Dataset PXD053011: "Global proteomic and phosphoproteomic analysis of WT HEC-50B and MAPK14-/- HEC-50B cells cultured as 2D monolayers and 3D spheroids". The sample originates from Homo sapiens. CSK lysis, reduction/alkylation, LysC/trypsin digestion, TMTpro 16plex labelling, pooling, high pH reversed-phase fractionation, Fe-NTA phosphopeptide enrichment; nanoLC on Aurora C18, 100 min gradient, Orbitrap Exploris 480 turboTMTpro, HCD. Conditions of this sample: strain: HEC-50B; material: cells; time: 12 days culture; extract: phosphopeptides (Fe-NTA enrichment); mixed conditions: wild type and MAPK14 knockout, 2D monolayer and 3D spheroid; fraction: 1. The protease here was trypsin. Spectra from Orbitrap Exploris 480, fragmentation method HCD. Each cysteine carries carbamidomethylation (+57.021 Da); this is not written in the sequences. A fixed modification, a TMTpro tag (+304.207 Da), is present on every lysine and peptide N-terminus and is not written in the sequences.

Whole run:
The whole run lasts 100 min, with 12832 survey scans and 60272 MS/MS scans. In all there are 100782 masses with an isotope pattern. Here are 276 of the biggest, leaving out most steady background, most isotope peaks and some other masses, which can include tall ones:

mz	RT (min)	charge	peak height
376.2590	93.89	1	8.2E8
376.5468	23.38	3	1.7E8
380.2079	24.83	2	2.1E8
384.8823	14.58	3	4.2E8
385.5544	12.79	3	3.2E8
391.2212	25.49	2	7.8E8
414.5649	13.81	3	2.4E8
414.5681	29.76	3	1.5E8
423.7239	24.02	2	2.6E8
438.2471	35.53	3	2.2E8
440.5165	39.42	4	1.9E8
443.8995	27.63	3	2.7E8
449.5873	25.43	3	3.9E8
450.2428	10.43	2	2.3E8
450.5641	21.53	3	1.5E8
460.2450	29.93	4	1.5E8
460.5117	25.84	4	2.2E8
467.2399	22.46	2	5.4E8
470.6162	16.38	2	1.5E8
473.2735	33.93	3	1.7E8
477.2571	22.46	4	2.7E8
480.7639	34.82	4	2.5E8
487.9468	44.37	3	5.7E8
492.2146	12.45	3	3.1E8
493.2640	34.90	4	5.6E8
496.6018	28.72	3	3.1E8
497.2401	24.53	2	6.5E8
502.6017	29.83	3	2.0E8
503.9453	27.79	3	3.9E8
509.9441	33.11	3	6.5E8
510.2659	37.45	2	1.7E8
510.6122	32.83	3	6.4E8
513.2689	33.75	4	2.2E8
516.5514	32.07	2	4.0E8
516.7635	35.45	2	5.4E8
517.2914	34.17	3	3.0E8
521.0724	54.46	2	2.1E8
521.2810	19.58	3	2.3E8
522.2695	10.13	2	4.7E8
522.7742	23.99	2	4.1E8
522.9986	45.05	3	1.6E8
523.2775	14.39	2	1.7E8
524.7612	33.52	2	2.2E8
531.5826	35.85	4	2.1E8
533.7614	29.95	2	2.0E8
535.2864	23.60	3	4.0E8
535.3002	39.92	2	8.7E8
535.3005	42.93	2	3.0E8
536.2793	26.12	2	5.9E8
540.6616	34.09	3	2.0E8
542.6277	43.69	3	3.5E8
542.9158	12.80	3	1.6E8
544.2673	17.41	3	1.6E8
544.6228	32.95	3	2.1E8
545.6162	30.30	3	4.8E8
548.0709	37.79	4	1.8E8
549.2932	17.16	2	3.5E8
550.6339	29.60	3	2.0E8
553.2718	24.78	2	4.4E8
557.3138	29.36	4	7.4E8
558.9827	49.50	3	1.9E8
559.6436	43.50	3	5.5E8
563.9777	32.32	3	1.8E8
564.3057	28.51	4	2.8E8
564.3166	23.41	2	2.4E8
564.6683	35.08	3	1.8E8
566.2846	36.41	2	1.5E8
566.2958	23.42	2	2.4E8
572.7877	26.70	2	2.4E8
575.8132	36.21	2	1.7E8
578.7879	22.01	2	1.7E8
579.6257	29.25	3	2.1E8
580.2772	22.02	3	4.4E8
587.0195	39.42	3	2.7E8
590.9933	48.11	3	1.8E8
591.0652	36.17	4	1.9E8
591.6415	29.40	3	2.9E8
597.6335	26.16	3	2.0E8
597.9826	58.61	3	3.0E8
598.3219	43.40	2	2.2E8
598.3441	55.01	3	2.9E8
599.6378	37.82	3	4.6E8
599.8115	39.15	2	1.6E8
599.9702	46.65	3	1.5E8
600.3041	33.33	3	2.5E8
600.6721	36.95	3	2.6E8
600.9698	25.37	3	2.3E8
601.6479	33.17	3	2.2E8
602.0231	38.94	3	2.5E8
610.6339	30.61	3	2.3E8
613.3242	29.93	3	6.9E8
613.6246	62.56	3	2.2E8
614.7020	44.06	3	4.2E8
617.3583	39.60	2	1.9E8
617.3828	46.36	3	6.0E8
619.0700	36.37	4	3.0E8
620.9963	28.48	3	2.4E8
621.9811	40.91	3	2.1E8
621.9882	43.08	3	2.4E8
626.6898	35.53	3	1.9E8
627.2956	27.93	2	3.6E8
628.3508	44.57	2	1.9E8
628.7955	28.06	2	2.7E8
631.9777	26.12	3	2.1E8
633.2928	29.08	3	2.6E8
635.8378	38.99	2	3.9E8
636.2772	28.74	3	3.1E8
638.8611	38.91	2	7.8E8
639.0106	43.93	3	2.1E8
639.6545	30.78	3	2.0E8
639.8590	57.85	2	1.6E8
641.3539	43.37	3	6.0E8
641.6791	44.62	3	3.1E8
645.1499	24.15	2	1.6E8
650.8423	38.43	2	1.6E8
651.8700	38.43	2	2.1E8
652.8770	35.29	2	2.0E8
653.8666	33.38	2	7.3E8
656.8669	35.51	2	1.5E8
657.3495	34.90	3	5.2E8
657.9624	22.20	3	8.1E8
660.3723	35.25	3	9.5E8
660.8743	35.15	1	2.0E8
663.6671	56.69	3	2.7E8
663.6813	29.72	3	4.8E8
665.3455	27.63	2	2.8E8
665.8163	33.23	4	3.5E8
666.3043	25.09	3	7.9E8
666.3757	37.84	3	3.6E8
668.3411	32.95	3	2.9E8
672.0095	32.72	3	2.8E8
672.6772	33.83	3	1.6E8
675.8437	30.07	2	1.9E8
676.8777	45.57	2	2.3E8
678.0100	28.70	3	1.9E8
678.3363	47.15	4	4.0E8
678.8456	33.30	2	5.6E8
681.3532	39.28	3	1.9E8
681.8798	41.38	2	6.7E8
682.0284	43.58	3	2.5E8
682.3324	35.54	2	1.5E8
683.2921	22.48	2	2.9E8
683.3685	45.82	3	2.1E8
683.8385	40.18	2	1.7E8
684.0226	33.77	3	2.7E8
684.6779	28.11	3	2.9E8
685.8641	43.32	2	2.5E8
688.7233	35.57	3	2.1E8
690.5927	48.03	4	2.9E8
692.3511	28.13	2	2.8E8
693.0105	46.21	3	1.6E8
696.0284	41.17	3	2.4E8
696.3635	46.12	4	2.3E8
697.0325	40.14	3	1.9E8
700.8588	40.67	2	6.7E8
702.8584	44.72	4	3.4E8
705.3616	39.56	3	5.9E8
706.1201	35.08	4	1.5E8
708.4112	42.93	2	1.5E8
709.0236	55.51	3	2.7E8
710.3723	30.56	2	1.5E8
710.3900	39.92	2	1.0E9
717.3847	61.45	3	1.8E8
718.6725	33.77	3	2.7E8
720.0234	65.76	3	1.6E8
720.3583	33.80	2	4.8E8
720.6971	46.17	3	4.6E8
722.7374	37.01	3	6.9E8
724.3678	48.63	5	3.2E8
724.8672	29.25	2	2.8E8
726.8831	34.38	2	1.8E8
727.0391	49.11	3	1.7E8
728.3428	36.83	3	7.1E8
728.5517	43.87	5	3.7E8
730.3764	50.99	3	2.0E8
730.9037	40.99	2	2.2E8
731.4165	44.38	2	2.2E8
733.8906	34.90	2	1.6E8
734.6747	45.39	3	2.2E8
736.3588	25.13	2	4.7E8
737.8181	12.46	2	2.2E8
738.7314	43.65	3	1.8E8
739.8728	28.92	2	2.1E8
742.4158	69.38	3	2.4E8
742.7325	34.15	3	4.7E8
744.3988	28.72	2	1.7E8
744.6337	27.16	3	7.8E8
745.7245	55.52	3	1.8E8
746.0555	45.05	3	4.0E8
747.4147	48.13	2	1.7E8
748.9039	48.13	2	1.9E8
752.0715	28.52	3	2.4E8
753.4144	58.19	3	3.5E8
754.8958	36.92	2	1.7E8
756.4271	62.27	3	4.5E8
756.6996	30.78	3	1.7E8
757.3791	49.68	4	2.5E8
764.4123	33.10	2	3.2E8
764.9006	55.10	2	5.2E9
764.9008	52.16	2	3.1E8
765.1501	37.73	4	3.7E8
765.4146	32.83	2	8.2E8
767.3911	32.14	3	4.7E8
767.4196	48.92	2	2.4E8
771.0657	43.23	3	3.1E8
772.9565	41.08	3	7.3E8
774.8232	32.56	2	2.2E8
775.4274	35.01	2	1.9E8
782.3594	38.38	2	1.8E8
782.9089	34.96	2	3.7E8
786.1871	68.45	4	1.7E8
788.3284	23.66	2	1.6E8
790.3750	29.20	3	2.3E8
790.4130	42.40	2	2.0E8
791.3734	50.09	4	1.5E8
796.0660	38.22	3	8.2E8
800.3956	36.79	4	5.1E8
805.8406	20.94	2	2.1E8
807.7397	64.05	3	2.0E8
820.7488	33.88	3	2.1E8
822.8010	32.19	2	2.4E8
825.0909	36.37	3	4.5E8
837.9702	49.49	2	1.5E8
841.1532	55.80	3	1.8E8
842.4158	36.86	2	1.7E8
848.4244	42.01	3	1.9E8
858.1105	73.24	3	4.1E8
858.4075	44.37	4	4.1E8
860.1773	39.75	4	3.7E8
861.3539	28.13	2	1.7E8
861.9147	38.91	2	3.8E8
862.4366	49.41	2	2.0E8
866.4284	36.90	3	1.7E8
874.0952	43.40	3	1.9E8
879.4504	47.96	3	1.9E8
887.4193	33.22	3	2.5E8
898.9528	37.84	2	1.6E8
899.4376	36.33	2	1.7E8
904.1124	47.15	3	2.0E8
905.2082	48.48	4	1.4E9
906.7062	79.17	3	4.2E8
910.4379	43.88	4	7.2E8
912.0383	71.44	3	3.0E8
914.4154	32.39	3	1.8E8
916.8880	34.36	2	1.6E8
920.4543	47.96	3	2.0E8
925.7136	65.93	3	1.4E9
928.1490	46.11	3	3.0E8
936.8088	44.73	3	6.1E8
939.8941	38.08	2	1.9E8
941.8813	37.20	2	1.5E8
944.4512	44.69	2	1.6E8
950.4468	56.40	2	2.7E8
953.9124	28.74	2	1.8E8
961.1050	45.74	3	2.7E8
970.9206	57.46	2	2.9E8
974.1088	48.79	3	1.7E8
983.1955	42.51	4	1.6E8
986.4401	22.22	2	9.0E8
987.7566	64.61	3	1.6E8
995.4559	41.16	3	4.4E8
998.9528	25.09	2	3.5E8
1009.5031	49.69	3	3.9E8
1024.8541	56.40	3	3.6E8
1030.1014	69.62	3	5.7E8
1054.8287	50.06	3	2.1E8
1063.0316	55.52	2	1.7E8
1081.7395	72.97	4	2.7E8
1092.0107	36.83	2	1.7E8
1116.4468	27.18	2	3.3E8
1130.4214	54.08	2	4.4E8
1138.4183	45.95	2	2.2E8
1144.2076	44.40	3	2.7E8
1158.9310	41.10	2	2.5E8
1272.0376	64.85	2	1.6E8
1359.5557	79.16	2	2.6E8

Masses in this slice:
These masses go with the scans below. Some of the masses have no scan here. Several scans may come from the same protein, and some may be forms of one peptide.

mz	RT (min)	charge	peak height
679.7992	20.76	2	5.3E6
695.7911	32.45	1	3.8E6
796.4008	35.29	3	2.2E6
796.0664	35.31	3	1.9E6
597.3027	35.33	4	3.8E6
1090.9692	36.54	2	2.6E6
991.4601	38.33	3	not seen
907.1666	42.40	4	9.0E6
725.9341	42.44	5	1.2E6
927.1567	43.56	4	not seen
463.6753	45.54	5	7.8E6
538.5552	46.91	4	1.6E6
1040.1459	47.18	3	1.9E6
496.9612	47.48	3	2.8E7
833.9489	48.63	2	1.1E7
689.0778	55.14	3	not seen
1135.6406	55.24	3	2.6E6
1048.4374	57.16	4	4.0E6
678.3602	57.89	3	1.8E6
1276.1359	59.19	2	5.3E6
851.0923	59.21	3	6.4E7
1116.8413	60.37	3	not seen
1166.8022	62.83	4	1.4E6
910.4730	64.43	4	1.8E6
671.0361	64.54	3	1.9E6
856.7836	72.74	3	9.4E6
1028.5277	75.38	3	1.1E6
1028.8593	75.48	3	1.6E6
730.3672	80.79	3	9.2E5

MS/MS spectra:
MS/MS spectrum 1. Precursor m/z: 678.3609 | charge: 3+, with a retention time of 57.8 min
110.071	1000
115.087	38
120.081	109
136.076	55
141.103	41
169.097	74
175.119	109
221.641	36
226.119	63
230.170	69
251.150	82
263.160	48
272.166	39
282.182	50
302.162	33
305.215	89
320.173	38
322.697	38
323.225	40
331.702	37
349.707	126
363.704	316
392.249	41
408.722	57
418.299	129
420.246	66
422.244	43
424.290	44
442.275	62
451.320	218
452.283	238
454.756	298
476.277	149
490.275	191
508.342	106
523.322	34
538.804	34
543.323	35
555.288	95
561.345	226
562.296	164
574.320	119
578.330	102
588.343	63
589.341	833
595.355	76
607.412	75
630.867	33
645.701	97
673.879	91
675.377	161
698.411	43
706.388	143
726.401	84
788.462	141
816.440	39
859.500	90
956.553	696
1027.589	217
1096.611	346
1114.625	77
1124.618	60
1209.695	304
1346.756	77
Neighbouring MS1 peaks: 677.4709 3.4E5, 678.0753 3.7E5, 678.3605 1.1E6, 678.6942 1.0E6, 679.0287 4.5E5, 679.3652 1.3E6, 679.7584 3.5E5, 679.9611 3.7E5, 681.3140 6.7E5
Best candidate: FHHLS(+79.97)APALLSAQTR [99%]
Identified fragments: H immonium at 110.071, b2 at 589.341, y9 at 956.553, y11-H3PO4 at 1096.611, b3²⁺ at 363.704, y12-H3PO4 at 1209.695, b5-H3PO4²⁺ at 454.756, b1 at 452.283, a2 at 561.345, y10 at 1027.589, b6-H3PO4²⁺ at 490.275, y5 at 562.296, y6 at 675.377, y7 at 788.462, b8-H3PO4²⁺ at 574.320, y1 at 175.119, F immonium at 120.081, p-H3PO4³⁺ at 645.701, y13-H3PO4²⁺ at 673.879, y8 at 859.500, cleaved tag at 305.215, b3 at 726.401, internal-HL at 251.150, y13-H3PO4 at 1346.756, internal-AP at 169.097, b4²⁺ at 420.246, internal-PAL at 282.182, a1 at 424.290, a3 at 698.411, internal-AP-CO at 141.103, b7-H3PO4²⁺ at 538.804, b9-H3PO4²⁺ at 630.867

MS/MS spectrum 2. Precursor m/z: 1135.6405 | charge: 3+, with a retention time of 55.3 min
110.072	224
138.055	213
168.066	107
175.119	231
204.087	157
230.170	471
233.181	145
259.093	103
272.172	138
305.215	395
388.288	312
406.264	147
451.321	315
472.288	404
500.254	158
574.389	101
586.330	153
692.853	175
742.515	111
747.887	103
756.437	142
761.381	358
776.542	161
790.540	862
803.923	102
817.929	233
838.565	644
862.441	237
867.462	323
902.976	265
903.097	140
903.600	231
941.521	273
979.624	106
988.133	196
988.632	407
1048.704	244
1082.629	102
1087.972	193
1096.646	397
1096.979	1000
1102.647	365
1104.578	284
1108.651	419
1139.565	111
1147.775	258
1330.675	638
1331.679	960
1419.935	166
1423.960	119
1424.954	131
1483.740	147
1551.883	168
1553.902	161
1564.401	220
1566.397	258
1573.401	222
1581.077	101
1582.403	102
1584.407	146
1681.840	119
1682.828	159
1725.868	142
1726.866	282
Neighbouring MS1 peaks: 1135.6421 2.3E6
Best candidate: TKPIVKPQTS(+79.97)PEYGQGINPISR selected as M+2 [95%]; or TKPIVKPQT(+79.97)SPEYGQGINPISR selected as M+2 [5%]
Localization is not certain.
Identified fragments, taking the likeliest candidate: y12 iso1 at 1331.679, b6²⁺ at 790.540, b2 at 838.565, y12 at 1330.675, b10-H3PO4²⁺ iso1 at 988.632, y4 at 472.288, cleaved tag at 305.215, y8-NH3 at 867.462, y10 at 1104.578, y16-H3PO4 iso1 at 1726.866, y9 at 941.521, b5 at 1147.775, b4 at 1048.704, y1 at 175.119, b8²⁺ iso1 at 903.600, b10-H3PO4²⁺ at 988.133, y5 at 586.330, b1 at 406.264, y16-H3PO4 at 1725.868, y7 at 756.437, b8²⁺ at 903.097, internal-KPIV at 742.515, b5²⁺ at 574.389

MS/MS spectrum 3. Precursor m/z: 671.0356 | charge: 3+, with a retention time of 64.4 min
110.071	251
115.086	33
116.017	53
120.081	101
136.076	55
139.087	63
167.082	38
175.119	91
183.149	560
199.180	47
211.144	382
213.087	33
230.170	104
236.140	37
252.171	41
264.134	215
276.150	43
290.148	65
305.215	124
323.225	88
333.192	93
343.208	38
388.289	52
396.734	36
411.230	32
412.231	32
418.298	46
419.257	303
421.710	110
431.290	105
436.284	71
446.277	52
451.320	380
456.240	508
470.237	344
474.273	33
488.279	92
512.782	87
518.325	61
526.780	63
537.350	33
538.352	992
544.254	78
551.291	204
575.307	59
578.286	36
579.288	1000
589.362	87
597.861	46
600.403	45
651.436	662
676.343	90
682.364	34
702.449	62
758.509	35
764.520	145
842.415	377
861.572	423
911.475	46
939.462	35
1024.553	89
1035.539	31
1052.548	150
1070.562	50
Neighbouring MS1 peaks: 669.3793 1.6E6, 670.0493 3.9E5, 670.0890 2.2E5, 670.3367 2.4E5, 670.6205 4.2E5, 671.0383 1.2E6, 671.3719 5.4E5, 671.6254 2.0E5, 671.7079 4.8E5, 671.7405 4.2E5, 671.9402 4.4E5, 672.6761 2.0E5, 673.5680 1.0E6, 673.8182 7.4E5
Best candidate: NCPPS(+79.97)PLPLISK [99%]
Identified fragments: b2 at 579.288, y2 at 538.352, y3 at 651.436, internal-PL-CO at 183.149, y5 at 861.572, internal-PL at 211.144, y1 at 451.320, b5-H3PO4 at 842.415, b1 at 419.257, a2 at 551.291, b7-H3PO4 at 1052.548, y4 at 764.520, cleaved tag at 305.215, y5²⁺ at 431.290, b3 at 676.343, b6-H3PO4 at 939.462

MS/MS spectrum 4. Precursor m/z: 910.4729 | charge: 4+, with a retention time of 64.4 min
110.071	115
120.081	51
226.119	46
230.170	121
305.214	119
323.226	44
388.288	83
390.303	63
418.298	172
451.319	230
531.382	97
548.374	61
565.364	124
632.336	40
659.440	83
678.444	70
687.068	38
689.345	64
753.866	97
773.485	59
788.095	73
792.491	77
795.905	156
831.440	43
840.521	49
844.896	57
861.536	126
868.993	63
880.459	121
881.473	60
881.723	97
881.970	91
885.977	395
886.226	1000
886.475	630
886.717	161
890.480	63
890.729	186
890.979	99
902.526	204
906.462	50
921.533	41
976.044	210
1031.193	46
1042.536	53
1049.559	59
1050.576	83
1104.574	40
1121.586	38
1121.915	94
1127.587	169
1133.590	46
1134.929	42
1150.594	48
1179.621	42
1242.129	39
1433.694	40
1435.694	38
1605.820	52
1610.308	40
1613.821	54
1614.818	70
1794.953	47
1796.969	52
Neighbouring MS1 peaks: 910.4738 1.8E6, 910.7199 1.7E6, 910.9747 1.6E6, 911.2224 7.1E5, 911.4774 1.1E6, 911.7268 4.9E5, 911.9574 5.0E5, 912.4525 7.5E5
Best candidate: ILQNEPLPERLEVN(+0.98)GRES(+79.97)EEENLNK [90%]
Identified fragments: p-H3PO4⁴⁺ iso1 at 886.226, p-H3PO4⁴⁺ iso2 at 886.475, p-H3PO4⁴⁺ at 885.977, y1 at 451.319, b14²⁺ at 976.044, b5 at 902.526, b1 at 418.298, y11-H3PO4²⁺ at 795.905, y2 at 565.364, cleaved tag at 305.214, b2 at 531.382, b3 at 659.440, y6 at 1050.576, y4 at 792.491, y3 at 678.444, y9-H3PO4²⁺ at 689.345, a1 at 390.303, b12²⁺ at 868.993, b4 at 773.485, y11²⁺ at 844.896, y7 at 1179.621, y5 at 921.533, y21²⁺ at 1433.694

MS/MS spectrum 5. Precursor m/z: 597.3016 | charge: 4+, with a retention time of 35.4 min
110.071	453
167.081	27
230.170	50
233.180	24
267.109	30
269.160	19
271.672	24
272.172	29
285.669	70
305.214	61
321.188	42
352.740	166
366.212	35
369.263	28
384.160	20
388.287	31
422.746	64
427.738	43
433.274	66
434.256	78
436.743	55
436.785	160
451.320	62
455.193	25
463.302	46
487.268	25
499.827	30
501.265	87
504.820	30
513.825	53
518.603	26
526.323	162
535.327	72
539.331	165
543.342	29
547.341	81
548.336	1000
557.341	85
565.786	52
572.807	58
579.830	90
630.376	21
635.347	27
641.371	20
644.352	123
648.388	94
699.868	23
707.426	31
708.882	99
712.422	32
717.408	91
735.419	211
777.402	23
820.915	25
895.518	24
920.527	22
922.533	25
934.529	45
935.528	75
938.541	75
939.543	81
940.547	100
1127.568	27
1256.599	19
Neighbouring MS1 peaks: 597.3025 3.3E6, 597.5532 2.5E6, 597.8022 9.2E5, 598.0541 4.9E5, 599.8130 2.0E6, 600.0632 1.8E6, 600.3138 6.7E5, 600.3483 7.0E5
Best candidate: EITSHEEGGGDVS(+79.97)PRK [99%]
Identified fragments: H immonium at 110.071, b4 at 735.419, y3²⁺ at 352.740, y5-H3PO4²⁺ at 436.785, y10-H3PO4²⁺ at 644.352, b3 at 648.388, b4-H2O at 717.408, y9-H3PO4²⁺ at 579.830, b6²⁺ at 501.265, b2 at 547.341, b1 at 434.256, y1 at 451.320, cleaved tag at 305.214, p-H3PO4⁴⁺ at 572.807, b5²⁺ at 436.743, b7²⁺ at 565.786, b5-H2O²⁺ at 427.738, a4 at 707.426, internal-HE at 267.109, y13-H3PO4²⁺ at 820.915, y12-H3PO4²⁺ at 777.402, b3-H2O at 630.376

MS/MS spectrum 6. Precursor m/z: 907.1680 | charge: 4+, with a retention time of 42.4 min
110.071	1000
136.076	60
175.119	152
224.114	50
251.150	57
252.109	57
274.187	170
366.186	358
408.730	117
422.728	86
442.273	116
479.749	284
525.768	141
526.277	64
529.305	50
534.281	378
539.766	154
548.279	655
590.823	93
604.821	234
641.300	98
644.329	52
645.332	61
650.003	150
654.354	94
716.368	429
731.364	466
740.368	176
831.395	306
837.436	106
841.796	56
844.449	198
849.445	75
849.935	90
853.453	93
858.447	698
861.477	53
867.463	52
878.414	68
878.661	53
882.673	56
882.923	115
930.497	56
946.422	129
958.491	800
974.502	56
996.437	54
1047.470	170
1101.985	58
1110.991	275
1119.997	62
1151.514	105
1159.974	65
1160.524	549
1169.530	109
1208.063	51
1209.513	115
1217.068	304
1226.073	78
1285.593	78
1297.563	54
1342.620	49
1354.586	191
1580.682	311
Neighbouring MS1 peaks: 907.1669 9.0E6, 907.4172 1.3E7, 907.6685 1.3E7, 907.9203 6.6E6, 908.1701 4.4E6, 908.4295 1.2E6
Best candidate: HSSDINHLVTQGRES(+79.97)PEGSYTDDANQEVR [95%]
Identified fragments: H immonium at 110.071, b6 at 958.491, b7²⁺ at 548.279, y21-H3PO4²⁺ at 1160.524, b4 at 731.364, y6 at 716.368, b4²⁺ at 366.186, y14 at 1580.682, y7 at 831.395, y22-H3PO4²⁺ at 1217.068, b6²⁺ at 479.749, y20-H3PO4²⁺ at 1110.991, b8²⁺ at 604.821, b5 at 844.449, y12 at 1354.586, y9 at 1047.470, y2 at 274.187, b7-NH3²⁺ at 539.766, y1 at 175.119, y8 at 946.422, b1 at 442.273, p-H3PO4⁴⁺ iso1 at 882.923, y21²⁺ at 1209.513, b9²⁺ at 654.354, b5²⁺ at 422.728, y23-H3PO4²⁺ at 1285.593, y20²⁺ at 1159.974, y5 at 645.332, Y immonium at 136.076, internal-NH at 252.109, internal-HL at 251.150, a6 at 930.497, p-H3PO4⁴⁺ at 882.673, b15-H3PO4²⁺ at 974.502, y11 at 1297.563, y18-H3PO4²⁺ at 996.437, b2 at 529.305, internal-NH-CO at 224.114, y24-H3PO4²⁺ at 1342.620

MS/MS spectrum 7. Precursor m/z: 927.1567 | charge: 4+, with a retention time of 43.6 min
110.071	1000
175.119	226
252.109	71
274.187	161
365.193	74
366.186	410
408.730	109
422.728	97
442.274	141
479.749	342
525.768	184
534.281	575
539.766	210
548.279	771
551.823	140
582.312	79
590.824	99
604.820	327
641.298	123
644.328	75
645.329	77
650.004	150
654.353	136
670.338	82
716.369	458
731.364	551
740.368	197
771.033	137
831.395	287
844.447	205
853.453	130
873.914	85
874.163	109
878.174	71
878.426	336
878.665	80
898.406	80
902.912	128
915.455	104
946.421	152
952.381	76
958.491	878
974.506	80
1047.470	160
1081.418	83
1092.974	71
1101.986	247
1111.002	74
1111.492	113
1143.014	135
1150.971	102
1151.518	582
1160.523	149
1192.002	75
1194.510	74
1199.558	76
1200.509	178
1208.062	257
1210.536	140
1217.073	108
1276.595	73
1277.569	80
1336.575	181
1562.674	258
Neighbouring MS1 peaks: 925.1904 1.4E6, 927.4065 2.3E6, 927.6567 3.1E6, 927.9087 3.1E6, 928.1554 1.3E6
Against scan 6, the neutral mass is about 79.95 Da heavier. Shared peaks include that scan's b9²⁺, y1, y2, y5, y6, y7, y8 and y9.
Best candidate: HSSDINHLVTQGRES(+79.97)PEGS(+79.97)YTDDANQEVR [70%]; or HSSDINHLVT(+79.97)QGRESPEGS(+79.97)YTDDANQEVR [30%]
Localization is not certain.
Identified fragments, taking the likeliest candidate: H immonium at 110.071, b6 at 958.491, b7²⁺ at 548.279, b4 at 731.364, y6 at 716.369, b4²⁺ at 366.186, b6²⁺ at 479.749, b8²⁺ at 604.820, y7 at 831.395, y14-H3PO4 at 1562.674, y1 at 175.119, b7-NH3²⁺ at 539.766, b5 at 844.447, y12-H3PO4 at 1336.575, y21-H3PO4²⁺ at 1200.509, y2 at 274.187, y9 at 1047.470, y8 at 946.421, b1 at 442.274, y10 at 1210.536, b9²⁺ at 654.353, y20-H3PO4²⁺ at 1150.971, b5²⁺ at 422.728, b15-H3PO4²⁺ at 974.506, y5 at 645.329, b19-H3PO4²⁺ at 1199.558, internal-INH at 365.193, internal-NH at 252.109

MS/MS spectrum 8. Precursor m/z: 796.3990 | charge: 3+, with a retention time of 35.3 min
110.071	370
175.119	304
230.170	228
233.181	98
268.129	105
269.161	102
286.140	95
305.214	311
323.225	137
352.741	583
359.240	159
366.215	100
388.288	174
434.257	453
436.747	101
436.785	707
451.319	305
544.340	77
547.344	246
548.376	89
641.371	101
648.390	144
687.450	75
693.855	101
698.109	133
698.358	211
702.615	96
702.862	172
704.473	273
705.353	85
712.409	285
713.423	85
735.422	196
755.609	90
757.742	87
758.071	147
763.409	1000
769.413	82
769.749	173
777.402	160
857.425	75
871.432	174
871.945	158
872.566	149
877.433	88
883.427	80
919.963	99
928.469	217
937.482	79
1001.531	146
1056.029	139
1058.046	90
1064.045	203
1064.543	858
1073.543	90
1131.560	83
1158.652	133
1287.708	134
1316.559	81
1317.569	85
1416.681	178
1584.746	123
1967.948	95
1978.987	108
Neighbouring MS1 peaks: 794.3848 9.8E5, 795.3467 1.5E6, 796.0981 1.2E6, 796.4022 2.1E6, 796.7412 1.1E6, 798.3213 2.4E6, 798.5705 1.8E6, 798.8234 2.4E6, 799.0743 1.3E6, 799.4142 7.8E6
Best candidate: EITSHEEGGGDVS(+79.97)PRK selected as M+1 [99%]
Identified fragments: p-H3PO4³⁺ at 763.409, y5-H3PO4²⁺ at 436.785, y3²⁺ at 352.741, b1 at 434.257, H immonium at 110.071, cleaved tag at 305.214, y1 at 451.319, y3 at 704.473, b2 at 547.344, b4 at 735.422, b11 at 1416.681, y14-H3PO4²⁺ at 871.432, y12-H3PO4²⁺ at 777.402, y5-H3PO4 at 872.566, b6 at 1001.531, b3 at 648.390, y10-H3PO4 at 1287.708, y9-H3PO4 at 1158.652, b13-H3PO4 at 1584.746, b5²⁺ at 436.747, y3-NH3 at 687.450

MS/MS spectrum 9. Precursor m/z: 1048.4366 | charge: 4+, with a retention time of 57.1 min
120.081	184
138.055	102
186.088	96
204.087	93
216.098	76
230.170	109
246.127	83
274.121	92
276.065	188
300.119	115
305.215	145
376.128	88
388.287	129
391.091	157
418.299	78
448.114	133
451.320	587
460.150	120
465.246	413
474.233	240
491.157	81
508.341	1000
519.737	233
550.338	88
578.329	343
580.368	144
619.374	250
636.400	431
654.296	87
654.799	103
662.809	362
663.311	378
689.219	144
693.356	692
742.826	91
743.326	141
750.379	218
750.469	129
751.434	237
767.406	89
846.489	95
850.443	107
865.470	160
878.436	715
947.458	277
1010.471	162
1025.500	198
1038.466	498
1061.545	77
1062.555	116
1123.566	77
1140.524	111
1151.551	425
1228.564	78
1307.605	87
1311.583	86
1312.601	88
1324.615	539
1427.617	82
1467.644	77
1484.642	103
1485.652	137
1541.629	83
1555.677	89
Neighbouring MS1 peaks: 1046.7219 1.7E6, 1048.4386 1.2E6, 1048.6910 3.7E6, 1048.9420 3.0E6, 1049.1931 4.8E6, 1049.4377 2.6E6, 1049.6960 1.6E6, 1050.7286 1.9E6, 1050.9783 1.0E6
Best candidate: CIDGQCICDDGFTGEDCSQLACPSDCNDQGK [99%]
Identified fragments: y2 at 508.341, b5 at 878.436, b3 at 693.356, y1 at 451.320, y9 at 1324.615, b6 at 1038.466, y3 at 636.400, b7 at 1151.551, b1 at 465.246, y9²⁺ iso1 at 663.311, y9²⁺ at 662.809, b2 at 578.329, y3-NH3 at 619.374, y4 at 751.434, b4 at 750.379, y6 at 1025.500, internal-CD at 276.065, F immonium at 120.081, a6 at 1010.471, y5 at 865.470, internal-CDD at 391.091, cleaved tag at 305.215, internal-PSDCND at 689.219, y10²⁺ iso1 at 743.326, y10 iso1 at 1485.652, internal-CDDG at 448.114, internal-CPSD at 460.150, internal-PSD at 300.119, y7 at 1140.524, a5 at 850.443, y9-NH3²⁺ iso1 at 654.799, y10 at 1484.642, internal-GQ at 186.088, internal-CI at 274.121, y10²⁺ at 742.826, y11 at 1555.677, a2 at 550.338, internal-CSQ at 376.128, y9-NH3²⁺ at 654.296, b8 at 1311.583, internal-CI-CO at 246.127, b10 at 1541.629, internal-DCSQ at 491.157, internal-SQ at 216.098

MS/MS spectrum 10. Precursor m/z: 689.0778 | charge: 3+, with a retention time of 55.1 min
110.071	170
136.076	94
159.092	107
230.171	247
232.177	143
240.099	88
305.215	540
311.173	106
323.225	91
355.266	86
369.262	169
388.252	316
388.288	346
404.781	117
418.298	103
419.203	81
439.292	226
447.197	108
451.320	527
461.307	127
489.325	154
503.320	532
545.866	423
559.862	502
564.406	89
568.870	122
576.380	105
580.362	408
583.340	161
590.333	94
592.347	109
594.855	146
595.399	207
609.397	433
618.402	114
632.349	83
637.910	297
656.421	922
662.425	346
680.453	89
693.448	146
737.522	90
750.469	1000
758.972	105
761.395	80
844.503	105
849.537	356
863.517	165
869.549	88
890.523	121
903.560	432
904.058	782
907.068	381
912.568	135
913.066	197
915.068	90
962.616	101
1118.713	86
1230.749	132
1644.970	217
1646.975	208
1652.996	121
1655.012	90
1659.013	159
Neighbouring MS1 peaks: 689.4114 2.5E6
Best candidate: KAS(+79.97)QLVGIEK [99%]
Identified fragments: y4 at 750.469, p-H3PO4³⁺ at 656.421, cleaved tag at 305.215, b4-H3PO4²⁺ at 503.320, y1 at 451.320, b5-H3PO4²⁺ at 559.862, b6-H3PO4²⁺ at 609.397, y2 at 580.362, y5 at 849.537, b7-H3PO4²⁺ at 637.910, b3-H3PO4²⁺ at 439.292, b1²⁺ at 369.262, y3 at 693.448, y9-H3PO4 at 1230.749, b2²⁺ at 404.781, b9-H3PO4²⁺ at 758.972, y6 at 962.616, b1 at 737.522, b5-H3PO4 at 1118.713

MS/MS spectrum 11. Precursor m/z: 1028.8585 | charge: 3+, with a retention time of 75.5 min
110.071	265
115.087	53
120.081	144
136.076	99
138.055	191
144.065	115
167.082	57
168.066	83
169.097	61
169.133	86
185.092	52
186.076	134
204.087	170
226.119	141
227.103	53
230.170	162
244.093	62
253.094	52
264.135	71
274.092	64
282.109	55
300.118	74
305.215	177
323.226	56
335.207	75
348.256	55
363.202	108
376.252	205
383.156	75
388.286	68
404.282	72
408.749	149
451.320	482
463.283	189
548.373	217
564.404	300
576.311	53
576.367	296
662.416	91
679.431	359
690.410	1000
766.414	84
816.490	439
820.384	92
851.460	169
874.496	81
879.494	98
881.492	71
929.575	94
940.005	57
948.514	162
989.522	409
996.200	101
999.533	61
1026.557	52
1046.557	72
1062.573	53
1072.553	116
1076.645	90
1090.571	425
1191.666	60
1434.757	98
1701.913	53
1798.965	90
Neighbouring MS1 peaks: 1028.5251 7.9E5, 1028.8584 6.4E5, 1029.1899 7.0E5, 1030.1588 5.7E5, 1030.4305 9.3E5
Best candidate: ASLNPSDTPPS(+79.97)VVNEDFLHDLK selected as M+1 [99%]
Identified fragments: b4 at 690.410, y1 at 451.320, y4 at 816.490, b8 at 1090.571, b7 at 989.522, y3 at 679.431, y2 at 564.404, b3 at 576.367, H immonium at 110.071, a3 at 548.373, b1 at 376.252, b2 at 463.283, cleaved tag at 305.215, y12-H3PO4²⁺ at 851.460, y14-H3PO4²⁺ at 948.514, y4²⁺ at 408.749, F immonium at 120.081, b8-H2O at 1072.553, y9 at 1434.757, y5 at 929.575, a4 at 662.416, y6 at 1076.645, y13-H3PO4 at 1798.965, b6 at 874.496, internal-PSD at 300.118, internal-NE at 244.093, y7 at 1191.666, internal-PS-H2O at 167.082, internal-PSD-H2O at 282.109, a1 at 348.256, y12-H3PO4 at 1701.913, a8 at 1062.573, internal-PS at 185.092, internal-HD at 253.094

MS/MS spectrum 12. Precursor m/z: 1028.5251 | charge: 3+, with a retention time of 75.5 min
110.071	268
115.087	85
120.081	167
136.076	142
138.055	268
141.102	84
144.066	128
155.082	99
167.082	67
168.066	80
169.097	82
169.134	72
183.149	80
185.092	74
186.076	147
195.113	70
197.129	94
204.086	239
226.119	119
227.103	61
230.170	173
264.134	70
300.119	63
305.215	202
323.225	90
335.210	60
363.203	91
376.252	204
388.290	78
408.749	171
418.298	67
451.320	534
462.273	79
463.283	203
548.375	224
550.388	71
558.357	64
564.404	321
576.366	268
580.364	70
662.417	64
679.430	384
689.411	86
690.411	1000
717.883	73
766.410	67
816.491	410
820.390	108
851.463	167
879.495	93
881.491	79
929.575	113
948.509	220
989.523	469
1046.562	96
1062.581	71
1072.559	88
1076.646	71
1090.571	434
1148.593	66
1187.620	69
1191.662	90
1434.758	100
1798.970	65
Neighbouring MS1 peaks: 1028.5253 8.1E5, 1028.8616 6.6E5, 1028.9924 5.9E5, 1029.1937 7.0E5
Best candidate: ASLNPSDTPPS(+79.97)VVNEDFLHDLK [99%]
Identified fragments: b4 at 690.411, y1 at 451.320, b7 at 989.523, b8 at 1090.571, y4 at 816.491, y3 at 679.430, y2 at 564.404, H immonium at 110.071, b3 at 576.366, a3 at 548.375, y14-H3PO4²⁺ at 948.509, b1 at 376.252, b2 at 463.283, cleaved tag at 305.215, y4²⁺ at 408.749, F immonium at 120.081, y12-H3PO4²⁺ at 851.463, y5 at 929.575, y9 at 1434.758, y7 at 1191.662, b8-H2O at 1072.559, internal-PS at 185.092, y9²⁺ at 717.883, y6 at 1076.646, a8 at 1062.581, internal-PP at 195.113, b9 at 1187.620, internal-PS-H2O at 167.082, y18-H3PO4²⁺ at 1148.593, y13-H3PO4 at 1798.970, b3-H2O at 558.357, a4 at 662.417, internal-PSD at 300.119

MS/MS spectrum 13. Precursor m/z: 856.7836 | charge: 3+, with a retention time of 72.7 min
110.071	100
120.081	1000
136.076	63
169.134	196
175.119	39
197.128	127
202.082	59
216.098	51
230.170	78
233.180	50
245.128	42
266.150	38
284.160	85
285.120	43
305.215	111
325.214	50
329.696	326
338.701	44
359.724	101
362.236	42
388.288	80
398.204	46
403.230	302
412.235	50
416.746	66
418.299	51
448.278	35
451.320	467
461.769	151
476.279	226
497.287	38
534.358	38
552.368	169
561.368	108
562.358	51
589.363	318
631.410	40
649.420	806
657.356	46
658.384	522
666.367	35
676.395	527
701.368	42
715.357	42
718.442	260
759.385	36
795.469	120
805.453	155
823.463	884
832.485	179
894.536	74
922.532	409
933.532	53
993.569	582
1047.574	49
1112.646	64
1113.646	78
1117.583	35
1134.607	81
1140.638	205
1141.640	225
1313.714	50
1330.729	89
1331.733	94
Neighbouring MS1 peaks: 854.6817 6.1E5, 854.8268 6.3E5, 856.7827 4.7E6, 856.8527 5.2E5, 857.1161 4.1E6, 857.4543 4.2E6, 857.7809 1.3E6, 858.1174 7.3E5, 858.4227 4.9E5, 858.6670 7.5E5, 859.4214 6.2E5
Best candidate: GNISFVAFPVSNTNS(+79.97)PTK [99%]
Identified fragments: F immonium at 120.081, b5 at 823.463, y3 at 649.420, b7 at 993.569, b4 at 676.395, b4-H2O at 658.384, y1 at 451.320, b6 at 922.532, b3 at 589.363, y4-H3PO4 at 718.442, b2 at 476.279, b8 iso1 at 1141.640, b8 at 1140.638, internal-PV-CO at 169.134, y5-H3PO4 at 832.485, y2 at 552.368, b5-H2O at 805.453, internal-PV at 197.128, a5 at 795.469, cleaved tag at 305.215, a3 at 561.368, y4-H3PO4²⁺ at 359.724, y10-H3PO4 iso1 at 1331.733, y10-H3PO4 at 1330.729, internal-PVS at 284.160, y8-H3PO4 at 1134.607, a8 iso1 at 1113.646, a6 at 894.536, y5-H3PO4²⁺ at 416.746, a8 at 1112.646, internal-SN at 202.082, y6-H3PO4 at 933.532, internal-NT at 216.098, y3²⁺ at 325.214, y7-H3PO4 at 1047.574, internal-PVSN at 398.204, internal-FP at 245.128, b1 at 362.236, y3-H2O at 631.410, internal-PVS-H2O at 266.150, y2-H2O at 534.358

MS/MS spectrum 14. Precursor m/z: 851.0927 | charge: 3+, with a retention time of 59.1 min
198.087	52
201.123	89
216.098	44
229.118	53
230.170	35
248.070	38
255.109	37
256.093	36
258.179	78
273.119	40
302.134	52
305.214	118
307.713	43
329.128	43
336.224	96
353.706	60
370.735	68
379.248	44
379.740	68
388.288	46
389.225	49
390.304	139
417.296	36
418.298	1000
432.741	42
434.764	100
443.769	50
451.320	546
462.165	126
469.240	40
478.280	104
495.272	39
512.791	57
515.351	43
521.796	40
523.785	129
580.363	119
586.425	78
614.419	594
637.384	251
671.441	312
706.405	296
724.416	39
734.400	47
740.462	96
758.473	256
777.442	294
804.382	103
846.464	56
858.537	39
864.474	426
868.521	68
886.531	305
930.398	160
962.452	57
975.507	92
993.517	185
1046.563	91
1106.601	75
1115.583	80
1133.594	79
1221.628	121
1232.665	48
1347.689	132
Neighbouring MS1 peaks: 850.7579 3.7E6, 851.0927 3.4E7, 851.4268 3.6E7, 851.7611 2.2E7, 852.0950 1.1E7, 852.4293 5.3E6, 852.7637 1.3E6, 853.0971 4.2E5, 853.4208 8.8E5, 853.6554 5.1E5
Best candidate: LPVGSQCSVDLESAS(+79.97)GEK [99%]
Identified fragments: b1 at 418.298, b3 at 614.419, y1 at 451.320, y6-H3PO4 at 864.474, b4 at 671.441, b6 at 886.531, y4-H3PO4 at 706.405, y5-H3PO4 at 777.442, b5 at 758.473, y3 at 637.384, y7-H3PO4 at 993.517, a1 at 390.304, b10 at 1347.689, internal-CSVD at 462.165, y9-H3PO4 at 1221.628, y2 at 580.363, cleaved tag at 305.214, y4 at 804.382, b5-H2O at 740.462, b7 at 1046.563, internal-DL-CO at 201.123, b8-H2O at 1115.583, b8 at 1133.594, a3 at 586.425, y8-H3PO4 at 1106.601, b6-H2O at 868.521, y4-H3PO4²⁺ at 353.706, y6 at 962.452, internal-DL at 229.118, internal-SQ-H2O at 198.087, internal-SVD at 302.134, y5-H3PO4²⁺ at 389.225, b9 at 1232.665, internal-SQ at 216.098, b2 at 515.351, y6-H3PO4²⁺ at 432.741, internal-GSQ at 273.119, internal-PVGSQ at 469.240, a6 at 858.537, internal-CS at 248.070, internal-GSQ-H2O at 255.109

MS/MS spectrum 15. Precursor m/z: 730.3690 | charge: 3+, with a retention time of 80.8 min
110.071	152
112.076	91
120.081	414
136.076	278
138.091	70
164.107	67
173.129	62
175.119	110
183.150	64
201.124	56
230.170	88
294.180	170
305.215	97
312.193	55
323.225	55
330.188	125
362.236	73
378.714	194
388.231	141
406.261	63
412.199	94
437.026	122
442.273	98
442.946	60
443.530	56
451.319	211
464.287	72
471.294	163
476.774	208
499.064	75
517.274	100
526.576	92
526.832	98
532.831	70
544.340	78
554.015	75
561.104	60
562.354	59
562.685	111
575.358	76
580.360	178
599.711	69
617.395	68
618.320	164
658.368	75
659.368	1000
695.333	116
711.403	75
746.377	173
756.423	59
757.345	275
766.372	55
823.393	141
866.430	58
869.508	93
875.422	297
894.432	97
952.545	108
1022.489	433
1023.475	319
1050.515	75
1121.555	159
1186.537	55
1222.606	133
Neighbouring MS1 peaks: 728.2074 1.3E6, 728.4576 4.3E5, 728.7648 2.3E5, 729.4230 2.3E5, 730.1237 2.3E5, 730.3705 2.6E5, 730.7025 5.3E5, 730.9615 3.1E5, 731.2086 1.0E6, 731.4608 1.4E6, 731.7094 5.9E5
Best candidate: GIS(+79.97)DPLTVFEQTEAAAR [99%]
Identified fragments: b4-H3PO4 at 659.368, y9 at 1022.489, F immonium at 120.081, y8 at 875.422, b4 at 757.345, y7 at 746.377, internal-PLT-H2O at 294.180, y6 at 618.320, y10 at 1121.555, y4 at 388.231, y11 at 1222.606, y1 at 175.119, y5 at 517.274, cleaved tag at 305.215, b6-H3PO4 at 869.508, b3-H3PO4 at 544.340, b7-H2O at 1050.515, b1 at 362.236, internal-TV-CO at 173.129, b5-H3PO4 at 756.423, internal-TV at 201.124, internal-PLT at 312.193

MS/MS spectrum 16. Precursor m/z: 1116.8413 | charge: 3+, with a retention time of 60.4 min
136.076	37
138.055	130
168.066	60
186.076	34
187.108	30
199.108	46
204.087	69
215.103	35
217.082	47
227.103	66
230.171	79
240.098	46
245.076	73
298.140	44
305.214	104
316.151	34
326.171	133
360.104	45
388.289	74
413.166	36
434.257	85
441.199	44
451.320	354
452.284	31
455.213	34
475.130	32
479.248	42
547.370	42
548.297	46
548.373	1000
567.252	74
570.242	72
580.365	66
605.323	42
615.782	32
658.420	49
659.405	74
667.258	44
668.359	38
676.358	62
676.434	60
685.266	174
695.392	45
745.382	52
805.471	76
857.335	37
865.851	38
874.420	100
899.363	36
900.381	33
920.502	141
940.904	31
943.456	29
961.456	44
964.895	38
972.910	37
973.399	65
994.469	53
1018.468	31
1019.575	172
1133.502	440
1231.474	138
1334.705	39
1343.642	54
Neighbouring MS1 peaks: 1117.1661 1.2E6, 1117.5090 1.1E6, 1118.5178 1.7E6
Best candidate: ENGAS(+79.97)ESGDPLDEDDVDTVVDEQPK [75%]; or ENGASES(+79.97)GDPLDEDDVDTVVDEQPK [20%]
Localization is not certain.
Identified fragments, taking the likeliest candidate: y2 at 548.373, b9-H3PO4 at 1133.502, y1 at 451.320, internal-PLDEDD at 685.266, y6 at 1019.575, y5 at 920.502, b9 at 1231.474, internal-DPL at 326.171, cleaved tag at 305.214, b6-H3PO4 at 874.420, b1 at 434.257, y4 at 805.471, y3-NH3 at 659.405, internal-DE at 245.076, internal-PLDED at 570.242, b4 at 676.358, y3 at 676.434, b11-H3PO4 at 1343.642, b5-H3PO4 at 745.382, y3-H2O at 658.420, internal-ES at 217.082, b2 at 548.297, internal-DED at 360.104, b7-H3PO4 at 961.456, internal-VDT-H2O at 298.140, internal-DPLD at 441.199, b3 at 605.323, y9 at 1334.705, internal-DV at 215.103, internal-PLDE at 455.213, internal-VDT at 316.151, internal-DEDD at 475.130, b8-H3PO4 at 1018.468, internal-DV-CO at 187.108

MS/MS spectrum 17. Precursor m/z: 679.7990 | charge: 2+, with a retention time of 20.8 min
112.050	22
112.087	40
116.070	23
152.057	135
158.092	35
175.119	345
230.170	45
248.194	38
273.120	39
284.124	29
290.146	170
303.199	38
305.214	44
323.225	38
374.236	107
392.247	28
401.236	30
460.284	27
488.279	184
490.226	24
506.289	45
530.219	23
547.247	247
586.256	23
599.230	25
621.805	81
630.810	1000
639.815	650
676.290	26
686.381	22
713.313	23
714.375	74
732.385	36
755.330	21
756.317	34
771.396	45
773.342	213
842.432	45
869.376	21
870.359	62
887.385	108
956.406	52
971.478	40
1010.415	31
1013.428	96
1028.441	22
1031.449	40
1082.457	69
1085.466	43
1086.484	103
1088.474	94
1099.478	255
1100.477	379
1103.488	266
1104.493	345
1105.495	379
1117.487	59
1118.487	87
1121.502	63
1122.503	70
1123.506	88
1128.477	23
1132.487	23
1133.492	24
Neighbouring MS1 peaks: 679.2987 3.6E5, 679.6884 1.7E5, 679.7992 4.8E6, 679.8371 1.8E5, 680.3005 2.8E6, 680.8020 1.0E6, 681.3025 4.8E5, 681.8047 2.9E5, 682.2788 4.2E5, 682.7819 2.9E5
Best candidate: S(+79.97)NPEGAEDR [99%]
Identified fragments: p-H3PO4²⁺ at 630.810, y1 at 175.119, y5 at 547.247, y7 at 773.342, b2-H3PO4 at 488.279, y2 at 290.146, y8 at 887.385, b4-H3PO4 at 714.375, y8-NH3 at 870.359, b6-H3PO4 at 842.432, b5-H3PO4 at 771.396, cleaved tag at 305.214, b7-H3PO4 at 971.478, R-NH3 immonium at 112.087, y2-NH3 at 273.120, y1-NH3 at 158.092, y7-NH3 at 756.317, internal-PEG at 284.124, y6 at 676.290, internal-PEGAED at 599.230, y4 at 490.226, b2 at 586.256, y5-NH3 at 530.219, y7-H2O at 755.330, b5 at 869.376

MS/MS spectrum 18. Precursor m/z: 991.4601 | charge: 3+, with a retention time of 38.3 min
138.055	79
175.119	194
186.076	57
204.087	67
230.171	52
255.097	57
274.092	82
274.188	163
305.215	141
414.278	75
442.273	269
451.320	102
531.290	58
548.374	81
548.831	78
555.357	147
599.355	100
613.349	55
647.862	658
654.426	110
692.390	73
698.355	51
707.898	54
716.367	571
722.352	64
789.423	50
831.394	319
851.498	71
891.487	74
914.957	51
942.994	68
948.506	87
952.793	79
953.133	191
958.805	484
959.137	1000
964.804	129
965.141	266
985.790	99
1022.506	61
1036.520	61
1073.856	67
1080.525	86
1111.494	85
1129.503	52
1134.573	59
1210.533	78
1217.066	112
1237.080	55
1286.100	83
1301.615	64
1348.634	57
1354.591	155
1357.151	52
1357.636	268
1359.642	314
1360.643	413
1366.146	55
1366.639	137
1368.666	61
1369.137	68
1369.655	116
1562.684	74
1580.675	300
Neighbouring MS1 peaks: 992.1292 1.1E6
Against scan 6, this peptide measures about 653.28 Da lighter. The peaks in common include that scan's b1, y1, y2, y6, y7, y12 and y14.
Best candidate: HLVTQGRES(+79.97)PEGSYTDDANQEVR [99%]
Identified fragments: p-H3PO4³⁺ iso1 at 959.137, b9-H3PO4²⁺ at 647.862, y6 at 716.367, p-H3PO4³⁺ at 958.805, y7 at 831.394, y14 at 1580.675, b1 at 442.273, y1 at 175.119, y2 at 274.188, y12 at 1354.591, b2 at 555.357, cleaved tag at 305.215, y22-H3PO4²⁺ at 1217.066, b3 at 654.426, p-NH3³⁺ at 985.790, y10 at 1210.533, b7²⁺ at 548.831, a1 at 414.278, y14-H2O at 1562.684, b16-H3PO4²⁺ at 1022.506, y4 at 531.290, b8²⁺ at 613.349, y6-H2O at 698.355, b12-H3PO4²⁺ at 789.423

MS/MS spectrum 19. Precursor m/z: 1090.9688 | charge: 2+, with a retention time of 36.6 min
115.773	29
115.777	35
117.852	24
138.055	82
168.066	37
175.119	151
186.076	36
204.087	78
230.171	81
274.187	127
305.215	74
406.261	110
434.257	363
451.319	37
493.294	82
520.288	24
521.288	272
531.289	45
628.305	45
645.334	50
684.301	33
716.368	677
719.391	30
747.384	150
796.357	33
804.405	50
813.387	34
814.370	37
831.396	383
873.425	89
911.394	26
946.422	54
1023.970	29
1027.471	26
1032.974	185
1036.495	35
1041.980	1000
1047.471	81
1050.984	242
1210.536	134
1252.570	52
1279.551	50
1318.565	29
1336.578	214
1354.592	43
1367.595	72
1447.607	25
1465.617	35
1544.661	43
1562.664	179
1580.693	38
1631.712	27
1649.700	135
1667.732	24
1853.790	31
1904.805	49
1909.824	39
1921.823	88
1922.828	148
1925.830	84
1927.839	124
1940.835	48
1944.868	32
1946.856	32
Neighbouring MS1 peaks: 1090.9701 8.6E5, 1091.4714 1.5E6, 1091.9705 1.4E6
Against scan 18, the neutral mass is about 791.44 Da lighter. Shared peaks include that scan's y1, y2, y4, y6, y7 and y10.
Best candidate: ESPEGS(+79.97)YTDDANQEVR [99%]
Identified fragments: p-H3PO4²⁺ at 1041.980, y6 at 716.368, y7 at 831.396, b1 at 434.257, b2 at 521.288, y12-H3PO4 at 1336.578, y14-H3PO4 at 1562.664, y1 at 175.119, b4 at 747.384, y15-H3PO4 at 1649.700, y10 at 1210.536, y2 at 274.187, a1 at 406.261, b6-H3PO4 at 873.425, a2 at 493.294, y9 at 1047.471, cleaved tag at 305.215, b10-H3PO4 at 1367.595, y8 at 946.422, b9-H3PO4 at 1252.570, b5 at 804.405, y5 at 645.334, y11-H3PO4 at 1279.551, y4 at 531.289, y5-NH3 at 628.305, y7-NH3 at 814.370, b7-H3PO4 at 1036.495, y13-H3PO4 at 1465.617, y7-H2O at 813.387, a4 at 719.391

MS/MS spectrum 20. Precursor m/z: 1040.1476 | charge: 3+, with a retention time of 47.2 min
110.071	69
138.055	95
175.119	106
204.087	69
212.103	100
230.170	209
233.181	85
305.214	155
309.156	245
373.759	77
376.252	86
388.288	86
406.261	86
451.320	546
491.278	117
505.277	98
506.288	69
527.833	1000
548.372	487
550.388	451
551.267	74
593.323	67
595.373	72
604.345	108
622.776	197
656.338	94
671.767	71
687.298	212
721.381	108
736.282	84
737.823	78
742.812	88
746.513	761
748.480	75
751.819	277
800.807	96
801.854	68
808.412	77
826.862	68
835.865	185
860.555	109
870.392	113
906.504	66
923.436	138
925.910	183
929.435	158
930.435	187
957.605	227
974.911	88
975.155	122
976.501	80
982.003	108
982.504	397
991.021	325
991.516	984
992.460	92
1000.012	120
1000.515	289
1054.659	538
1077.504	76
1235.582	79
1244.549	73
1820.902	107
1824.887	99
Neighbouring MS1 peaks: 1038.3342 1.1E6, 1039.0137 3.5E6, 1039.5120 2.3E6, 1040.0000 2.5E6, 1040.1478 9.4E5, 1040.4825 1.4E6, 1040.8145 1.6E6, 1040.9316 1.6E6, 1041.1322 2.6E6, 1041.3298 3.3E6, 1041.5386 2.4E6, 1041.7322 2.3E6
Best candidate: SNSQSDS(+79.97)HDEEVS(+79.97)PTPPNPVVK [65%]; or SNSQSDS(+79.97)HDEEVSPT(+79.97)PPNPVVK [30%]
Localization is not certain.
Identified fragments, taking the likeliest candidate: y7²⁺ at 527.833, y4 at 746.513, y1 at 451.320, y7 at 1054.659, y2 at 550.388, b11-H3PO4²⁺ at 751.819, internal-PPN at 309.156, y6 at 957.605, b10-H3PO4²⁺ at 687.298, b9-H3PO4²⁺ at 622.776, cleaved tag at 305.214, b6 at 923.436, y5 at 860.555, b4 at 721.381, internal-PPNPVV at 604.345, internal-PN at 212.103, internal-PPNPV at 505.277, b11²⁺ at 800.807, b7-H3PO4 at 992.460, b10²⁺ at 736.282, b5 at 808.412, y4²⁺ at 373.759, b9-H3PO4 at 1244.549, b9²⁺ at 671.767, b2 at 506.288, H immonium at 110.071, b3 at 593.323

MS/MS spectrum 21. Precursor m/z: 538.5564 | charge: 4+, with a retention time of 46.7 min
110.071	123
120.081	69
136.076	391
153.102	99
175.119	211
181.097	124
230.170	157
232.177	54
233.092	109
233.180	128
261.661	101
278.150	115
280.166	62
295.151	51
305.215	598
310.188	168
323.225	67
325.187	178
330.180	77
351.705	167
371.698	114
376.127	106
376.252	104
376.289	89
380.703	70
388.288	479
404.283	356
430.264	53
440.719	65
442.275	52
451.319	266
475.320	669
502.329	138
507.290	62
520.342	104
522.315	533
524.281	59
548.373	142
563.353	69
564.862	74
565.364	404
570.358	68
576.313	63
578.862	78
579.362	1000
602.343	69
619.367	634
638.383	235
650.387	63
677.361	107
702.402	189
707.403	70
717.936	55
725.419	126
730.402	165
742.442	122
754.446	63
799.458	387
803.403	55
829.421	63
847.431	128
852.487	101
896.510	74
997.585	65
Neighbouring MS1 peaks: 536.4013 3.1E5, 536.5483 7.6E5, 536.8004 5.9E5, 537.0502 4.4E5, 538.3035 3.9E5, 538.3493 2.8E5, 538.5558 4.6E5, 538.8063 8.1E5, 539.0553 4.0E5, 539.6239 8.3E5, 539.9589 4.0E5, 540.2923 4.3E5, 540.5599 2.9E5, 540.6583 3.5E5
Best candidate: VAYSKPPT(+79.97)PPLHR [99%]
Identified fragments: b5²⁺ at 579.362, b2 at 475.320, y5 at 619.367, cleaved tag at 305.215, y4 at 522.315, Y immonium at 136.076, y7-H3PO4 at 799.458, b1 at 404.283, b3 at 638.383, y1 at 175.119, y6-H3PO4 at 702.402, y5²⁺ at 310.188, y6-H3PO4²⁺ at 351.705, internal-SK-H2O at 502.329, b4 at 725.419, H immonium at 110.071, internal-PPT(+79.97) at 376.127, internal-SK at 520.342, y4²⁺ at 261.661, a1 at 376.289, y8-H3PO4 at 896.510, b4-H2O at 707.403, y5-NH3 at 602.343, b5-H2O²⁺ at 570.358, internal-AYSK at 754.446, b8-H3PO4²⁺ at 717.936, y2-NH3 at 295.151

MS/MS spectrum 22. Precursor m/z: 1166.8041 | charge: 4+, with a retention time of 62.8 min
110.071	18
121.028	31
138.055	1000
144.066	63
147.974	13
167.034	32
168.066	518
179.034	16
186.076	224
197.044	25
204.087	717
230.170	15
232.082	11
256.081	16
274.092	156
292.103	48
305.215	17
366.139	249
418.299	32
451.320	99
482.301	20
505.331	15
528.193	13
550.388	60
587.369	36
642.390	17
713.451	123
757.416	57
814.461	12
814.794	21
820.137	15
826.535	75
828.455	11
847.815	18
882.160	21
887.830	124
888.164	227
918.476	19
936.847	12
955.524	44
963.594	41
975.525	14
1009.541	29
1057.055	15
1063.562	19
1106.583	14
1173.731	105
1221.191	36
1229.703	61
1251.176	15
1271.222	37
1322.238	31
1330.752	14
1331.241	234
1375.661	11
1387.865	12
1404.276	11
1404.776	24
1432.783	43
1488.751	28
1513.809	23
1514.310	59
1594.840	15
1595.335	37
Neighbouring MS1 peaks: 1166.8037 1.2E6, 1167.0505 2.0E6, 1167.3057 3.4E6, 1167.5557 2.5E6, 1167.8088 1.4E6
Best candidate: LSHDANETLPLHLYVK plus an N-glycan near 2206 Da; its composition is open [90%]
Identified fragments: oxonium HexNAc fragment at 138.055, oxonium HexNAc at 204.087, oxonium HexNAc-2H2O at 168.066, oxonium HexHexNAc at 366.139, Y1²⁺ at 1331.241, Y1³⁺ iso1 at 888.164, oxonium HexNAc-H2O at 186.076, oxonium NeuAc-H2O at 274.092, Y1³⁺ at 887.830, y3 at 713.451, y7 at 1173.731, y1 at 451.320, y4 at 826.535, oxonium HexNAc fragment at 144.066, Y0²⁺ at 1229.703, y2 at 550.388, Y3²⁺ iso1 at 1514.310, b4 at 757.416, oxonium NeuAc at 292.103, Y2³⁺ at 955.524, Y2²⁺ at 1432.783, y5 at 963.594, Y4²⁺ iso1 at 1595.335, y7²⁺ at 587.369, b1 at 418.299, Y3³⁺ at 1009.541, Y1+Fuc²⁺ iso1 at 1404.776, Y3²⁺ at 1513.809, y5²⁺ at 482.301, Y4³⁺ at 1063.562, H immonium at 110.071, b3 at 642.390, cleaved tag at 305.215, Y4²⁺ at 1594.840, b2 at 505.331, Y0³⁺ at 820.137, oxonium Hex2HexNAc at 528.193, y9 at 1387.865, b5 at 828.455, Y1+Fuc²⁺ at 1404.276

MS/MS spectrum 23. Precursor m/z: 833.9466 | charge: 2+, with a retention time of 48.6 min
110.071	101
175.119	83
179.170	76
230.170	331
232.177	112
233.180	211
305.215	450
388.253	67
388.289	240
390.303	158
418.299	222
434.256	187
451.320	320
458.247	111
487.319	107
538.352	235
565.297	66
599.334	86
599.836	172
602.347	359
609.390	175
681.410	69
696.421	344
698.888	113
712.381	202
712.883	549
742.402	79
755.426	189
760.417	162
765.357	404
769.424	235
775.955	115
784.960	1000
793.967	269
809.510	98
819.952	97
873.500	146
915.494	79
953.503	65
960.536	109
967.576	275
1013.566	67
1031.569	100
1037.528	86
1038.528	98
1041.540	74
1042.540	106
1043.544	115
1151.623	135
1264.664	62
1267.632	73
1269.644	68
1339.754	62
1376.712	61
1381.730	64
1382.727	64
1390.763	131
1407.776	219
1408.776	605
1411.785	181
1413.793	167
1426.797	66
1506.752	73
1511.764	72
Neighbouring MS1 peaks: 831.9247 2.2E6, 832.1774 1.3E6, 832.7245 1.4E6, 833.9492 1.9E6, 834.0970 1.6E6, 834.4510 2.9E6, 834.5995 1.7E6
Best candidate: IS(+79.97)DGTISASK [99%]
Identified fragments: p-H3PO4²⁺ at 784.960, cleaved tag at 305.215, b3-H3PO4 at 602.347, y4 at 696.421, y1 at 451.320, y7 at 967.576, y2 at 538.352, b1 at 418.299, y3 at 609.390, b5-H3PO4 at 760.417, a1 at 390.303, b6-H3PO4 at 873.500, y9-H3PO4 at 1151.623, b7-H3PO4 at 960.536, b2-H3PO4 at 487.319, b8-H3PO4 at 1031.569, y5 at 809.510

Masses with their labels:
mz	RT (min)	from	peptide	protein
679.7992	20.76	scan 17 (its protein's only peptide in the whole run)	S(+79.97)NPEGAEDR	BABAM1 (rests on one peptide)
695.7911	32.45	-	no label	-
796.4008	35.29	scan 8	EITSHEEGGGDVS(+79.97)PRK selected as M+1	LCOR
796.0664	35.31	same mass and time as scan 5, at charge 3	EITSHEEGGGDVS(+79.97)PRK	LCOR
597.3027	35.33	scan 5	EITSHEEGGGDVS(+79.97)PRK	LCOR
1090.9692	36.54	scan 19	ESPEGS(+79.97)YTDDANQEVR	FNBP1L
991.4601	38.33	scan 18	HLVTQGRES(+79.97)PEGSYTDDANQEVR	FNBP1L
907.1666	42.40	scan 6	HSSDINHLVTQGRES(+79.97)PEGSYTDDANQEVR	FNBP1L
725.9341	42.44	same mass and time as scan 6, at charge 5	HSSDINHLVTQGRES(+79.97)PEGSYTDDANQEVR	FNBP1L
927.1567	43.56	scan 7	HSSDINHLVTQGRES(+79.97)PEGS(+79.97)YTDDANQEVR (site uncertain)	FNBP1L
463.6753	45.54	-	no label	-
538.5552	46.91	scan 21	VAYSKPPT(+79.97)PPLHR	PLEKHH2
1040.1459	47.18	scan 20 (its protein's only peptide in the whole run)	SNSQSDS(+79.97)HDEEVS(+79.97)PTPPNPVVK (site uncertain)	PRKAR1B (rests on one peptide)
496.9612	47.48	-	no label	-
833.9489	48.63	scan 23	IS(+79.97)DGTISASK	FNBP1L
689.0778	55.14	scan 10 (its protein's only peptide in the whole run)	KAS(+79.97)QLVGIEK	UBE2T (rests on one peptide)
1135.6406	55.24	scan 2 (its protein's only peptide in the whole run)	TKPIVKPQTS(+79.97)PEYGQGINPISR selected as M+2 (site uncertain)	STAU1 (rests on one peptide)
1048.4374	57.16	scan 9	CIDGQCICDDGFTGEDCSQLACPSDCNDQGK	TNC
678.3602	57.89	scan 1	FHHLS(+79.97)APALLSAQTR	PLEKHH2
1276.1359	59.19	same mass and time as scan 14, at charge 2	LPVGSQCSVDLESAS(+79.97)GEK	TNC
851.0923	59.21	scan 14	LPVGSQCSVDLESAS(+79.97)GEK	TNC
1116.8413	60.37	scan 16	ENGAS(+79.97)ESGDPLDEDDVDTVVDEQPK (site uncertain)	LCOR
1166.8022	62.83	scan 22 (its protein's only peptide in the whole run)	LSHDANETLPLHLYVK, glycosylated (about 2206 Da of glycan, composition uncertain)	PLXNB2 (rests on one peptide)
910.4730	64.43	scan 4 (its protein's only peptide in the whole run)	ILQNEPLPERLEVN(+0.98)GRES(+79.97)EEENLNK	STAU1 (rests on one peptide)
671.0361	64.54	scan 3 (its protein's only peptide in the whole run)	NCPPS(+79.97)PLPLISK	MAP7D3 (rests on one peptide)
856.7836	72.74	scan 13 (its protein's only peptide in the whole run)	GNISFVAFPVSNTNS(+79.97)PTK	TFDP2 (rests on one peptide)
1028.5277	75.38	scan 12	ASLNPSDTPPS(+79.97)VVNEDFLHDLK	AGPS
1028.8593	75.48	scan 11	ASLNPSDTPPS(+79.97)VVNEDFLHDLK selected as M+1	AGPS
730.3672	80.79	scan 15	GIS(+79.97)DPLTVFEQTEAAAR	AGPS

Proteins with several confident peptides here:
- Scans 1 and 21: 2 peptides of Pleckstrin homology domain-containing family H member 2 (PLEKHH2, Q8IVE3). These scans cover residues 534-546 and 1454-1468 of its 1493 residues.
- Scans 2 and 4: 2 peptides of Double-stranded RNA-binding protein Staufen homolog 1 (STAU1, O95793). These scans cover residues 159-183 and 269-290 of its 577 residues.
- Scans 5, 8 and 16: 2 peptides of Isoform 3 of Ligand-dependent corepressor (LCOR, Q96JN0-3). These scans cover residues 571-586 and 1073-1097 of its 1557 residues.
- Scans 6, 7, 18, 19 and 23: 4 peptides of Formin-binding protein 1-like (FNBP1L, Q5T0N5). These scans cover residues 294-303 and 487-515 of its 605 residues.
- Scans 9 and 14: 2 peptides of Tenascin (TNC, P24821). These scans cover residues 58-75 and 200-230 of its 2201 residues.
- Scans 11, 12 and 15: 2 peptides of Alkyldihydroxyacetonephosphate synthase, peroxisomal (AGPS, O00116). These scans cover residues 148-169 and 587-603 of its 658 residues.